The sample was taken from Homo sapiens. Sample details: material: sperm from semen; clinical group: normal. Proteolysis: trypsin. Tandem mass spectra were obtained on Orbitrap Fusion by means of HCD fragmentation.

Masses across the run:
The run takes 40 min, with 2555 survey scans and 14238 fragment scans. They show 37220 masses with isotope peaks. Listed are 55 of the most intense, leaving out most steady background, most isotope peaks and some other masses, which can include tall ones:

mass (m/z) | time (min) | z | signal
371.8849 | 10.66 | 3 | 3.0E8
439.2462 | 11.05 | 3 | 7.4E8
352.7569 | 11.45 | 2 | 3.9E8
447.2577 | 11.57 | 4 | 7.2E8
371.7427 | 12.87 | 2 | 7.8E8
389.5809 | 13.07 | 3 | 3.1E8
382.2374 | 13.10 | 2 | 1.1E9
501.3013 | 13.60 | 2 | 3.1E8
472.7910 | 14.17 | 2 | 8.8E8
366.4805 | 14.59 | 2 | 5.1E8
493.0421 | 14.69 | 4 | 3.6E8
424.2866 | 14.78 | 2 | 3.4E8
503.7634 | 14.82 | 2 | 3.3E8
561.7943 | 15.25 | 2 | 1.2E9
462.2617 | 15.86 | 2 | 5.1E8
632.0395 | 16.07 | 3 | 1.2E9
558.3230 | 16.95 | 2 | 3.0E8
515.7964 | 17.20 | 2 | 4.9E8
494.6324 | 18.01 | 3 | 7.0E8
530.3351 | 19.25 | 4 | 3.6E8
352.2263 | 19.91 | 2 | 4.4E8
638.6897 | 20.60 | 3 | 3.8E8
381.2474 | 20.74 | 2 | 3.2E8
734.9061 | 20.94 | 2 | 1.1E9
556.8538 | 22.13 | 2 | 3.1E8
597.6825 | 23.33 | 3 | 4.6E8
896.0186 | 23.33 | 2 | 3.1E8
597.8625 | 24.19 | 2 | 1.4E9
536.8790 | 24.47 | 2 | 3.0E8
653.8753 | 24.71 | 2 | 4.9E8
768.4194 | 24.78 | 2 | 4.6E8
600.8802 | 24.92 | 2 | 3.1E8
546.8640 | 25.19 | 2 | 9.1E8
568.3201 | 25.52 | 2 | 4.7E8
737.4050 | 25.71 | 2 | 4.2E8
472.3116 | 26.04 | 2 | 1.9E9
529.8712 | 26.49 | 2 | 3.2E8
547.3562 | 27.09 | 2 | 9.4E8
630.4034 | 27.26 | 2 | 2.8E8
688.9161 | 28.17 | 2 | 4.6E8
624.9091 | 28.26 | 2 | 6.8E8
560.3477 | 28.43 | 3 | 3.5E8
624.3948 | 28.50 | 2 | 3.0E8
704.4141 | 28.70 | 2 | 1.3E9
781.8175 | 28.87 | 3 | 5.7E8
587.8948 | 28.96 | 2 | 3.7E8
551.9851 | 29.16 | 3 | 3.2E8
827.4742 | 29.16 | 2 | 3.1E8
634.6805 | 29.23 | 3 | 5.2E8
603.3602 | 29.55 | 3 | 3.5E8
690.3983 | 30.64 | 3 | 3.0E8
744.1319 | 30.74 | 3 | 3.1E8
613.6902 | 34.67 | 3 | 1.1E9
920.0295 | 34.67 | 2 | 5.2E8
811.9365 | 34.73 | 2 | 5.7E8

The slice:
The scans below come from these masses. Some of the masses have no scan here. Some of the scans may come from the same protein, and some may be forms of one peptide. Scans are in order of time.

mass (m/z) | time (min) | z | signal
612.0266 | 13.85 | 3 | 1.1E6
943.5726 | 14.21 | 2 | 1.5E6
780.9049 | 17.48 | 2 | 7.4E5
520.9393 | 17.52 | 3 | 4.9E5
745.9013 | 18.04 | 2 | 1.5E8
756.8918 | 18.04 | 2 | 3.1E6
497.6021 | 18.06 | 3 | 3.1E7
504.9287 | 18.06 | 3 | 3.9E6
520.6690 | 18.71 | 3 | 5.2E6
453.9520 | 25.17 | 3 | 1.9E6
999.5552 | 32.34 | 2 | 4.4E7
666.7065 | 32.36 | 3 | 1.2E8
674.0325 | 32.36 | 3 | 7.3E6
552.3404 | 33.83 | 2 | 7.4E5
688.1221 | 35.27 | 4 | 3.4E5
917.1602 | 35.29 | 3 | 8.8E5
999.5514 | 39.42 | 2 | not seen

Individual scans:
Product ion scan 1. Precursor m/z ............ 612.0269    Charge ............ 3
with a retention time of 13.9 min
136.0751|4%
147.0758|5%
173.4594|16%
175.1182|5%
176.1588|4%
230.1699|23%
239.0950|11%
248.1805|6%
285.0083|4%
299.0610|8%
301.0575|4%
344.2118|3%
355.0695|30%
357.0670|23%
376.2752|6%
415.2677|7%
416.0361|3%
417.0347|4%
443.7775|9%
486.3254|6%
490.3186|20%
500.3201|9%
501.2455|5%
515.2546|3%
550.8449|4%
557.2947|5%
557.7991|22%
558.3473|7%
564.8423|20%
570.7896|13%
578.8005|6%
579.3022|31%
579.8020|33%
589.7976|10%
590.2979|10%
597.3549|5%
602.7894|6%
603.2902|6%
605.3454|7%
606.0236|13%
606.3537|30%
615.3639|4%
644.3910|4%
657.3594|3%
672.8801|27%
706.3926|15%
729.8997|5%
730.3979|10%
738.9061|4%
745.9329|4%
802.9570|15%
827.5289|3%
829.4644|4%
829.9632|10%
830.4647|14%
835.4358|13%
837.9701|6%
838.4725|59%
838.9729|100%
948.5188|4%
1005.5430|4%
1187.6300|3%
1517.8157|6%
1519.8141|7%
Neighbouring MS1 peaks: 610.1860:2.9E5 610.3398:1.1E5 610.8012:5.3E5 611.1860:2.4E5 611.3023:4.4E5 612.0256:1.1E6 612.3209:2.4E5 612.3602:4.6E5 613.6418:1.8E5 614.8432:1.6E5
Likeliest peptide: [TMT6plex]-NK[TMT6plex]QGLETDNK[TMT6plex]
Match confidence: 99%
Matched peaks: 230.17 [whole tag]; 344.21 [b1+]; 376.28 [y1+]; 415.27 [b3++]; 443.78 [b4++]; 490.32 [y2+]; 500.32 [b5++]; 564.84 [b6++]; 605.35 [y3+]; 606.02 [precursor-H2O+++]; 606.35 [precursor-NH3+++]; 615.36 [b7++]; 672.88 [b8++]; 706.39 [y4+]; 729.90 [b9++]; 745.93 [y9++]; 835.44 [y5+]; 948.52 [y6+]; 1005.54 [y7+]

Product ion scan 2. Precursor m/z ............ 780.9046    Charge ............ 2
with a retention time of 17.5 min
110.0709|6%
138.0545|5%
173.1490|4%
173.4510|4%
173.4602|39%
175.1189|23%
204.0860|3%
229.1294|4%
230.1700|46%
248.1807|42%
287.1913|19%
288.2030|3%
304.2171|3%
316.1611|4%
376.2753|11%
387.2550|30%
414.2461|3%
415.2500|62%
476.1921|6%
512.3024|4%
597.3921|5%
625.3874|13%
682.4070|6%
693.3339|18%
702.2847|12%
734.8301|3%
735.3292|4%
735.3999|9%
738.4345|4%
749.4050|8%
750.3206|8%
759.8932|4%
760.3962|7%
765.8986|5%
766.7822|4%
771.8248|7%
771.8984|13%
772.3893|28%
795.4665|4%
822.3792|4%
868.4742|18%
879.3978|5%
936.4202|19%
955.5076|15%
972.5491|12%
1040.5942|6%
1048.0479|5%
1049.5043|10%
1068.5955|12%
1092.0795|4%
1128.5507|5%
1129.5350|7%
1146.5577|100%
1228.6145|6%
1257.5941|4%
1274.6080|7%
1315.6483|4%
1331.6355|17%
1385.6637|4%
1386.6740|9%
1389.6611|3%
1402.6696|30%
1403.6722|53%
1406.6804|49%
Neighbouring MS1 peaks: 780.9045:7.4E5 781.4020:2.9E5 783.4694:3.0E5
Likeliest peptide: [TMT6plex]-GQPLGGESIC[Carbamidomethyl]SAR
Match confidence: 99%
Matched peaks: 175.12 [y1+]; 229.13 [y2-NH3+]; 230.17 [whole tag]; 287.19 [b1+]; 316.16 [y3-NH3+]; 387.26 [a2+]; 415.25 [b2+]; 476.19 [y4-NH3+]; 512.30 [b3+]; 597.39 [a4+]; 625.39 [b4+]; 682.41 [b5+]; 693.33 [y6+]; 771.90 [precursor-H2O++]; 772.39 [precursor-NH3++]; 822.38 [y7+]; 868.47 [b7+]; 879.40 [y8+]; 936.42 [y9+]; 955.51 [b8+]; 1040.59 [a9+]; 1049.50 [y10+]; 1068.60 [b9+]; 1128.55 [y11-H2O+]; 1129.54 [y11-NH3+]; 1146.56 [y11+]; 1228.61 [b10+]; 1257.59 [y12-NH3+]; 1274.61 [y12+]; 1315.65 [b11+]

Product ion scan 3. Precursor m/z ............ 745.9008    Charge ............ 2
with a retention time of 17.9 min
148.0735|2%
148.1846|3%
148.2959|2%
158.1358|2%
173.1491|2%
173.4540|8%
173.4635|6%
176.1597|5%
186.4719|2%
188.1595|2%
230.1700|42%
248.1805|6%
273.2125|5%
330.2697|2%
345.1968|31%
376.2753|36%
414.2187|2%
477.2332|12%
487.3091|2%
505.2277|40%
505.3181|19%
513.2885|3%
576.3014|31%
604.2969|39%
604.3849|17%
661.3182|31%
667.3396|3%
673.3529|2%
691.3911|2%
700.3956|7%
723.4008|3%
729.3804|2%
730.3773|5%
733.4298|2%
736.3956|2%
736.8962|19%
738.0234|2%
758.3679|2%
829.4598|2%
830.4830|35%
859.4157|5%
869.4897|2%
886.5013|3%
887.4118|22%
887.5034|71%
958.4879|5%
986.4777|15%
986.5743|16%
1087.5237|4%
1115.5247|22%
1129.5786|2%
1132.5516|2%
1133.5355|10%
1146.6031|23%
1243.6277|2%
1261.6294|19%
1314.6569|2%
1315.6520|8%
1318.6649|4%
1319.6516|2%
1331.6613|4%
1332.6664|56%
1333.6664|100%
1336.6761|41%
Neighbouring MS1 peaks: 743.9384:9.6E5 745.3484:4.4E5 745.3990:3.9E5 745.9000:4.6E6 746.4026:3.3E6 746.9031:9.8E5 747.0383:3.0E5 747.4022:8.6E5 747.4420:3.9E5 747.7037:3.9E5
Likeliest peptide: [TMT6plex]-DC[Carbamidomethyl]VGPEVEK[TMT6plex]
Match confidence: 99%
Matched peaks: 230.17 [whole tag]; 345.20 [b1+]; 376.28 [y1+]; 477.23 [a2+]; 487.31 [y2-H2O+]; 505.23 [b2+]; 505.32 [y2+]; 576.30 [a3+]; 604.30 [b3+]; 604.38 [y3+]; 661.32 [b4+]; 730.38 [a5+]; 733.43 [y4+]; 736.90 [precursor-H2O++]; 758.37 [b5+]; 830.48 [y5+]; 859.42 [a6+]; 869.49 [y6-H2O+]; 887.41 [b6+]; 887.50 [y6+]; 958.49 [a7+]; 986.48 [b7+]; 986.57 [y7+]; 1087.52 [a8+]; 1115.52 [b8+]; 1129.58 [y8-NH3+]; 1146.60 [y8+]

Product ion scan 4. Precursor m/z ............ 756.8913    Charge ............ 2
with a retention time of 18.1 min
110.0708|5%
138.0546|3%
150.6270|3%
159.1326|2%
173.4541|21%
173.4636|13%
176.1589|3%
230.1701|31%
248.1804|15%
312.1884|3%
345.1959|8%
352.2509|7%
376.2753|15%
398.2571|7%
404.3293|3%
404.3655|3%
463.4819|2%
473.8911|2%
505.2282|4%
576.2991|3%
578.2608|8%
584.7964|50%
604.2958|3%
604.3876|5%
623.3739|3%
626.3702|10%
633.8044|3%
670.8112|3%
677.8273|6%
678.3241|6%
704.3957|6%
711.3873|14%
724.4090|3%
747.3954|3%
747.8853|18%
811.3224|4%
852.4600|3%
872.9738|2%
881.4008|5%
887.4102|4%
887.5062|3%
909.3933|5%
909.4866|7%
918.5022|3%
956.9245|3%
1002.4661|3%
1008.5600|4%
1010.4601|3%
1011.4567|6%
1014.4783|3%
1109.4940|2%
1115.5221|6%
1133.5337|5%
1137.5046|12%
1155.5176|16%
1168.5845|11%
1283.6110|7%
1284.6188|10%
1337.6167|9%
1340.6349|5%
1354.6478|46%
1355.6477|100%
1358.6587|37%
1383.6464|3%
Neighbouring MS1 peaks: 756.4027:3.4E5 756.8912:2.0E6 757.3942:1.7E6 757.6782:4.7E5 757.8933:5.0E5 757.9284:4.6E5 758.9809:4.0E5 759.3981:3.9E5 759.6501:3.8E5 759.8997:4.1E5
Relative to scan 3, the neutral mass is about 21.98 Da heavier. Recurring here: scan 3's b1+, b2+, b3+, b6+ and y1+. Moved by the same mass: scan 3's b8+ to 1137.50, y3+ to 626.37, y5+ to 852.46, y6+ to 909.49, y7+ to 1008.56.
Likeliest peptide: [TMT6plex]-DC[Carbamidomethyl]VGPEVEK[TMT6plex], carrying a sodium ion in place of a proton (+21.982 Da) at an undetermined site
Match confidence: 90%
Matched peaks: 230.17 [whole tag]; 345.20 [b1+]; 376.28 [y1+]; 505.23 [b2+]; 576.30 [a3+]; 584.80 [y8++]; 604.30 [b3+]; 626.37 [y3+]; 747.89 [precursor-H2O++]; 852.46 [y5+]; 887.41 [b6+]; 909.49 [y6+]; 1008.56 [y7+]; 1137.50 [b8+]; 1168.58 [y8+]

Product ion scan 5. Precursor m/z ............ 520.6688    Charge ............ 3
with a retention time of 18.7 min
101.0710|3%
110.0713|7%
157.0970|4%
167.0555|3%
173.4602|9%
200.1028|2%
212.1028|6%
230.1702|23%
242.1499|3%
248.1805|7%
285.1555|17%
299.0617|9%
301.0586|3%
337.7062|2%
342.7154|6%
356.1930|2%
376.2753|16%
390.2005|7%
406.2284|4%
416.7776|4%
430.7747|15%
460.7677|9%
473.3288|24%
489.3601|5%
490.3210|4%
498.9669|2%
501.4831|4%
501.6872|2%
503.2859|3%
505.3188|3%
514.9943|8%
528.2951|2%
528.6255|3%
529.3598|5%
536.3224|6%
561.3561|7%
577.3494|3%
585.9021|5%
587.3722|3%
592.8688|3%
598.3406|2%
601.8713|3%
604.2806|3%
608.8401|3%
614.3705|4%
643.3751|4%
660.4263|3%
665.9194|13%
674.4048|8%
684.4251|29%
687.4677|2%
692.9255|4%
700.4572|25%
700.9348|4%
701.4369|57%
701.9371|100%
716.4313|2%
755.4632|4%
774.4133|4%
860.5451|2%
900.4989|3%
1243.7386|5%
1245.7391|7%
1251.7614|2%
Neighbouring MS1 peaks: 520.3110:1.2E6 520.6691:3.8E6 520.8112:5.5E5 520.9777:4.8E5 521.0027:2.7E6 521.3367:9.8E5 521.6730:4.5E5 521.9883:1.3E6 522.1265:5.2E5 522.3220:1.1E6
Likeliest peptide: [TMT6plex]-C[Carbamidomethyl]IK[TMT6plex]PNLK[TMT6plex]
Match confidence: 98%
Matched peaks: 230.17 [whole tag]; 376.28 [y1+]; 390.20 [b1+]; 430.77 [b3++]; 489.36 [y2+]; 503.29 [b2+]; 514.99 [precursor-NH3+++]; 529.36 [y5++]; 536.32 [b5++]; 585.90 [y6++]; 592.87 [b6++]; 700.46 [y4+]; 860.55 [b3+]

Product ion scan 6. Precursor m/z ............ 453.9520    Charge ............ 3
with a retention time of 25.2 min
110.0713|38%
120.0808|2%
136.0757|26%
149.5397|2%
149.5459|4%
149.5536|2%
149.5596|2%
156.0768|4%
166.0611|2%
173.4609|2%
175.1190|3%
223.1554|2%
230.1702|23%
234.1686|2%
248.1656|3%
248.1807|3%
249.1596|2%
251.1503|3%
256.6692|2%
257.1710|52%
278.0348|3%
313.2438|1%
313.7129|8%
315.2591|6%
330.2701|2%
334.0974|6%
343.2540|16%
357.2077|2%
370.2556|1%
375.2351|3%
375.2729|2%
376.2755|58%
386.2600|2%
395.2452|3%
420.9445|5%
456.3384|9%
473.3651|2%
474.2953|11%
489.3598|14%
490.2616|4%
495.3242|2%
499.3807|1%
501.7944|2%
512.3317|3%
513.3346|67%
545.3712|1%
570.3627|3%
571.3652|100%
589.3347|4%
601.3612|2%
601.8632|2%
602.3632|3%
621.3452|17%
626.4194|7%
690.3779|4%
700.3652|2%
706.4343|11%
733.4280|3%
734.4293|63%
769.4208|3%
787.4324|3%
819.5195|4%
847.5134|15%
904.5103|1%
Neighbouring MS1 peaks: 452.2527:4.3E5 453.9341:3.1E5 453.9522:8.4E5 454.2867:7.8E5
Likeliest peptide: [TMT6plex]-LIDYIHK[TMT6plex]
Match confidence: 99%
Matched peaks: 110.07 [imm H]; 136.08 [imm Y]; 223.16 [internal IH-CO]; 230.17 [whole tag]; 251.15 [internal IH]; 257.17 [y2++]; 313.71 [y3++]; 315.26 [a1+]; 343.25 [b1+]; 376.28 [y1+]; 395.25 [y4++]; 456.34 [b2+]; 495.32 [y2-H2O+]; 513.33 [y2+]; 571.37 [b3+]; 626.42 [y3+]; 706.43 [a4+]; 734.43 [b4+]; 819.52 [a5+]; 847.51 [b5+]; 904.51 [y5+]

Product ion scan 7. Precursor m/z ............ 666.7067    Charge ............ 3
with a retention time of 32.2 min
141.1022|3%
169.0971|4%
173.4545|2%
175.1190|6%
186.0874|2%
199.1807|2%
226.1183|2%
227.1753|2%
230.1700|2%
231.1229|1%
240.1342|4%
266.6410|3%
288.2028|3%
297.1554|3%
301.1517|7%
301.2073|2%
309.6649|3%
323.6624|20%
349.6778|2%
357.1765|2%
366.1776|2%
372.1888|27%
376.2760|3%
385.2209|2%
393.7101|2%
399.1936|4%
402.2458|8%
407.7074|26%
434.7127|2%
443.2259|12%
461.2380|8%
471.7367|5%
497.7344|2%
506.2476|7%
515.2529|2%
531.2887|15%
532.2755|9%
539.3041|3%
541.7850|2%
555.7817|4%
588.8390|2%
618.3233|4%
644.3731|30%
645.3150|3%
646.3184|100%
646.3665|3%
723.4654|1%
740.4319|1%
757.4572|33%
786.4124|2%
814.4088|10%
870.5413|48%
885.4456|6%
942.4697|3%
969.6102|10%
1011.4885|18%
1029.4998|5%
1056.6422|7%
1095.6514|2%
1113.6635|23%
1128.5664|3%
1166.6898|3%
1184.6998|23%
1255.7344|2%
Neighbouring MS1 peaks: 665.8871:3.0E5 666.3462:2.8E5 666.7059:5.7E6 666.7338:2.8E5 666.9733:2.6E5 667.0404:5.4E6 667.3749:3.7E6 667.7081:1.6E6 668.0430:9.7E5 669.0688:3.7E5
Likeliest peptide: [TMT6plex]-AC[Carbamidomethyl]ANPAAGSVILLENLR
Match confidence: 99%
Matched peaks: 141.10 [internal PA-CO]; 169.10 [internal PA]; 175.12 [y1+]; 186.09 [internal AN]; 199.18 [internal IL-CO]; 227.18 [internal IL]; 230.17 [whole tag]; 240.13 [internal PAA]; 288.20 [y2+]; 297.16 [internal PAAG]; 301.21 [b1+]; 357.18 [internal LEN]; 385.22 [y3-NH3+]; 402.25 [y3+]; 443.23 [b2-H2O+]; 461.24 [b2+]; 531.29 [y4+]; 532.28 [b3+]; 618.32 [a4+]; 644.37 [y5+]; 646.32 [b4+]; 740.43 [y6-NH3+]; 757.46 [y6+]; 786.41 [a6+]; 814.41 [b6+]; 870.54 [y7+]; 885.45 [b7+]; 942.47 [b8+]; 969.61 [y8+]; 1011.49 [b9-H2O+]; 1029.50 [b9+]; 1056.64 [y9+]; 1095.65 [y10-H2O+]; 1113.66 [y10+]; 1128.57 [b10+]; 1166.69 [y11-H2O+]; 1184.70 [y11+]; 1255.73 [y12+]

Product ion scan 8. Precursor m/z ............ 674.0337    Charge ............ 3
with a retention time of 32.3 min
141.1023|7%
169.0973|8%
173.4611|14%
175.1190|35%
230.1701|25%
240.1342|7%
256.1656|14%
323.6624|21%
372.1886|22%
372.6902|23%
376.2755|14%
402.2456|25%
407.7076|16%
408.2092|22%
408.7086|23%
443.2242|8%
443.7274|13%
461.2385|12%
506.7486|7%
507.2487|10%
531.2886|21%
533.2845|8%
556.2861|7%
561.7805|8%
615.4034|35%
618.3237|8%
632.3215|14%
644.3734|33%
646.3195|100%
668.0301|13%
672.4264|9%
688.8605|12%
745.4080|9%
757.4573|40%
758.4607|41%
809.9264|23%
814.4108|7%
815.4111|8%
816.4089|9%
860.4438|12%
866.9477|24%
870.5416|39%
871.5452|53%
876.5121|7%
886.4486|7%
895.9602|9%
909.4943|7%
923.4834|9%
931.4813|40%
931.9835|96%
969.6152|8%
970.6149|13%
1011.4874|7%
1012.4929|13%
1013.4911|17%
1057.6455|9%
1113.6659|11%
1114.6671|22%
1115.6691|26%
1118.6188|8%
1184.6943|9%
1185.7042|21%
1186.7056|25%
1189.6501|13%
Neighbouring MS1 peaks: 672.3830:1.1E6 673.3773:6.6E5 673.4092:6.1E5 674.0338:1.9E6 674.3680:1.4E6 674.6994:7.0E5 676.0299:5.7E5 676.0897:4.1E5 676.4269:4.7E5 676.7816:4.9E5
Likeliest peptide: unassigned

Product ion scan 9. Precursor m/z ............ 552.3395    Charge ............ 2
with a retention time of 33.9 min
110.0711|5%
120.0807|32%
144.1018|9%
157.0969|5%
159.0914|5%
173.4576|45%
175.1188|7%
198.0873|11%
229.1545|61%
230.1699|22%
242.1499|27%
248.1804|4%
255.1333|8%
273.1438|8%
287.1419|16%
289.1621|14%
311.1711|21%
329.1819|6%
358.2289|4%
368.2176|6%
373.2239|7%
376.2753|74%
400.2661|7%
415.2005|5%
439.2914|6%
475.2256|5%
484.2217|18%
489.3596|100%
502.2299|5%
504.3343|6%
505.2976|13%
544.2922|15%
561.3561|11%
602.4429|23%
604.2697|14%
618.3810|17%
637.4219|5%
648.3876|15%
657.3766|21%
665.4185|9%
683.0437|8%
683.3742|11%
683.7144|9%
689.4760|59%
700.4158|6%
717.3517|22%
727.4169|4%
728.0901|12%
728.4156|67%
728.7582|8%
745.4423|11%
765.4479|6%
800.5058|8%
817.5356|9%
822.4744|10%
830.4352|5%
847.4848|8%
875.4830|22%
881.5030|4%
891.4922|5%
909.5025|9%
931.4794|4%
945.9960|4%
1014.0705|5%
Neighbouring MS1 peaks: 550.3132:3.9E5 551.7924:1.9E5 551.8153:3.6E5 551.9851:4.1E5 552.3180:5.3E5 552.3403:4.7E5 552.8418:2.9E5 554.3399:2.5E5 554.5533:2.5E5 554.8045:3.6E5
Likeliest peptide: [Acetyl]-MLQSLLK[TMT6plex]
Match confidence: 98%
Matched peaks: 230.17 [whole tag]; 287.14 [b2+]; 311.17 [internal LQS-H2O]; 329.18 [internal LQS]; 376.28 [y1+]; 400.27 [y5-H2O++]; 415.20 [b3+]; 484.22 [b4-H2O+]; 489.36 [y2+]; 502.23 [b4+]; 602.44 [y3+]; 689.48 [y4+]; 800.51 [y5-NH3+]; 817.54 [y5+]

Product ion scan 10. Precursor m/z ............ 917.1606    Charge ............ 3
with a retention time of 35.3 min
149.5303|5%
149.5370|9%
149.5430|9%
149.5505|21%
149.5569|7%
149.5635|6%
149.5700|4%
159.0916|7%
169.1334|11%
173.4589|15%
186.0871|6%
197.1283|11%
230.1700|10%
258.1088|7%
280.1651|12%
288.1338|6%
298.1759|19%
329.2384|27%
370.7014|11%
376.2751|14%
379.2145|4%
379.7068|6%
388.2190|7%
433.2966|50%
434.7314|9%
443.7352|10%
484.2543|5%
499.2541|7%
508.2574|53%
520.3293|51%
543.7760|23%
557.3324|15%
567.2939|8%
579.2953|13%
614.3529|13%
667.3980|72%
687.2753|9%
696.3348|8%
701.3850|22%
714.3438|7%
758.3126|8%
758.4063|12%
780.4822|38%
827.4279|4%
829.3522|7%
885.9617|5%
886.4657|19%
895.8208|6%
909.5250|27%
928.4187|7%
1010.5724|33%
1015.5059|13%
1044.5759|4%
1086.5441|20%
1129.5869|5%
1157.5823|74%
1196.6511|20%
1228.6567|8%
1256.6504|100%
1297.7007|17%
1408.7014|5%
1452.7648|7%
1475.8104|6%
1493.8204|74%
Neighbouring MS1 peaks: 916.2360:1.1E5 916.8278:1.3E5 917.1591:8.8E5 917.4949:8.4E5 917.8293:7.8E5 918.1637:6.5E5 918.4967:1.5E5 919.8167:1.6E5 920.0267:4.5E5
Likeliest peptide: [TMT6plex]-VPMGSGQEAAVPVTWTEIFSGK[TMT6plex]
Match confidence: 99%
Matched peaks: 159.09 [imm W]; 169.13 [internal VP-CO]; 186.09 [internal GQ]; 197.13 [internal VP]; 230.17 [whole tag]; 258.11 [internal QE]; 280.17 [internal PVT-H2O]; 288.13 [internal TW]; 298.18 [internal PVT]; 329.24 [b1+]; 376.28 [y1+]; 433.30 [y2+]; 484.25 [internal PVTW]; 520.33 [y3+]; 557.33 [b3+]; 614.35 [b4+]; 667.40 [y4+]; 701.39 [b5+]; 714.34 [internal PVTWTE]; 758.41 [b6+]; 780.48 [y5+]; 886.47 [b7+]; 909.53 [y6+]; 1010.57 [y7+]; 1015.51 [b8+]; 1086.54 [b9+]; 1129.59 [a10+]; 1157.58 [b10+]; 1196.65 [y8+]; 1228.66 [a11+]; 1256.65 [b11+]; 1297.70 [y9+]; 1452.76 [b13+]; 1475.81 [y11-H2O+]; 1493.82 [y11+]

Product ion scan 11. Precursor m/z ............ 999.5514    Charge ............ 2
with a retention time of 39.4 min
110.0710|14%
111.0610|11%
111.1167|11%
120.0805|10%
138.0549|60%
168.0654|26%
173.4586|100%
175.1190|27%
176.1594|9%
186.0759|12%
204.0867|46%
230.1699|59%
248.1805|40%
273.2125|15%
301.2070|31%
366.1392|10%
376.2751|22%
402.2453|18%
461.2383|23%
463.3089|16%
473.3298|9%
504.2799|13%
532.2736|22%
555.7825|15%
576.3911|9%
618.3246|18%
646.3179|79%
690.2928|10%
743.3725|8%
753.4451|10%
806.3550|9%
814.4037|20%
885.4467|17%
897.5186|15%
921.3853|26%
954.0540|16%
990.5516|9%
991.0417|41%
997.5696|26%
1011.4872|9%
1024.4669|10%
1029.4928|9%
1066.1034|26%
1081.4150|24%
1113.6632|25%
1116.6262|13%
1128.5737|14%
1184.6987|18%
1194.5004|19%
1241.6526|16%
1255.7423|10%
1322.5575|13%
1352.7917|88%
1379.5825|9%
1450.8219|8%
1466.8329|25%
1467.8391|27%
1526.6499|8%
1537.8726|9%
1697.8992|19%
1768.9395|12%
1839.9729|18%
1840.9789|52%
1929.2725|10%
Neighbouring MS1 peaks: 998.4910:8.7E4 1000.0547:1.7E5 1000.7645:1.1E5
Same neutral mass as scan 7, in a different charge state, but 7 min later. Shared peaks include scan 7's b7+, b9+, b10+, y1+, y3+, y10+, y11+ and y12+.
Likeliest peptide: [TMT6plex]-AC[Carbamidomethyl]ANPAAGSVILLENLR
Match confidence: 99%
Matched peaks: 175.12 [y1+]; 230.17 [whole tag]; 273.21 [a1+]; 301.21 [b1+]; 402.25 [y3+]; 461.24 [b2+]; 504.28 [a3+]; 532.27 [b3+]; 618.32 [a4+]; 646.32 [b4+]; 743.37 [b5+]; 814.40 [b6+]; 885.45 [b7+]; 990.55 [precursor-H2O++]; 991.04 [precursor-NH3++]; 1011.49 [b9-H2O+]; 1029.49 [b9+]; 1113.66 [y10+]; 1128.57 [b10+]; 1184.70 [y11+]; 1241.65 [b11+]; 1255.74 [y12+]; 1352.79 [y13+]; 1466.83 [y14+]; 1467.84 [y14+ isotope]; 1537.87 [y15+]; 1697.90 [y16+]

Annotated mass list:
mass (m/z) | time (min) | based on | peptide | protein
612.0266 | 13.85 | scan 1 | [TMT6plex]-NK[TMT6plex]QGLETDNK[TMT6plex] | MYH10
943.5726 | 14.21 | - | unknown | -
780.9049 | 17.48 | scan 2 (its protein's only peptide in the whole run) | [TMT6plex]-GQPLGGESIC[Carbamidomethyl]SAR | SPON2 (rests on one peptide)
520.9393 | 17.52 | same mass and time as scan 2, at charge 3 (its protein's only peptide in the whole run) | [TMT6plex]-GQPLGGESIC[Carbamidomethyl]SAR | SPON2 (rests on one peptide)
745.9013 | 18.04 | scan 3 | [TMT6plex]-DC[Carbamidomethyl]VGPEVEK[TMT6plex] | PGK1
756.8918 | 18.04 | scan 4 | [TMT6plex]-DC[Carbamidomethyl]VGPEVEK[TMT6plex] with a sodium ion in place of a proton (+21.982 Da); the site is not settled | PGK1
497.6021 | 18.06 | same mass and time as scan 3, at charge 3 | [TMT6plex]-DC[Carbamidomethyl]VGPEVEK[TMT6plex] | PGK1
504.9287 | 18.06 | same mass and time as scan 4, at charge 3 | [TMT6plex]-DC[Carbamidomethyl]VGPEVEK[TMT6plex], carrying a sodium ion in place of a proton (+21.982 Da) at an undetermined site | PGK1
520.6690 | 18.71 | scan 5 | [TMT6plex]-C[Carbamidomethyl]IK[TMT6plex]PNLK[TMT6plex] | MYO6
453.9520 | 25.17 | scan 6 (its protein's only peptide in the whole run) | [TMT6plex]-LIDYIHK[TMT6plex] | PIWIL1 (rests on one peptide)
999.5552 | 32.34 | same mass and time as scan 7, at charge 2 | [TMT6plex]-AC[Carbamidomethyl]ANPAAGSVILLENLR | PGK1
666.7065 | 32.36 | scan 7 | [TMT6plex]-AC[Carbamidomethyl]ANPAAGSVILLENLR | PGK1
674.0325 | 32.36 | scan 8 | unknown | -
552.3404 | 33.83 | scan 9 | [Acetyl]-MLQSLLK[TMT6plex] | MYO6 (or a close relative)
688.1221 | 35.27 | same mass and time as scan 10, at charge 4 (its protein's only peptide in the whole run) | [TMT6plex]-VPMGSGQEAAVPVTWTEIFSGK[TMT6plex] | PTPN23 (rests on one peptide)
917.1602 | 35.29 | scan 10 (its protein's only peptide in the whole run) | [TMT6plex]-VPMGSGQEAAVPVTWTEIFSGK[TMT6plex] | PTPN23 (rests on one peptide)
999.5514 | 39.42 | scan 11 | [TMT6plex]-AC[Carbamidomethyl]ANPAAGSVILLENLR | PGK1

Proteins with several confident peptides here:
- Scans 3, 4, 7 and 11: 2 peptides of Phosphoglycerate kinase 1 (PGK1, P00558). These scans cover residues 98-123 of its 417 residues.
- Scans 5 and 9: 2 peptides of Unconventional myosin-VI (MYO6, Q9UM54). These scans cover residues 668-674 and 1288-1294 of its 1294 residues. 1 of the peptides could also come from a close relative.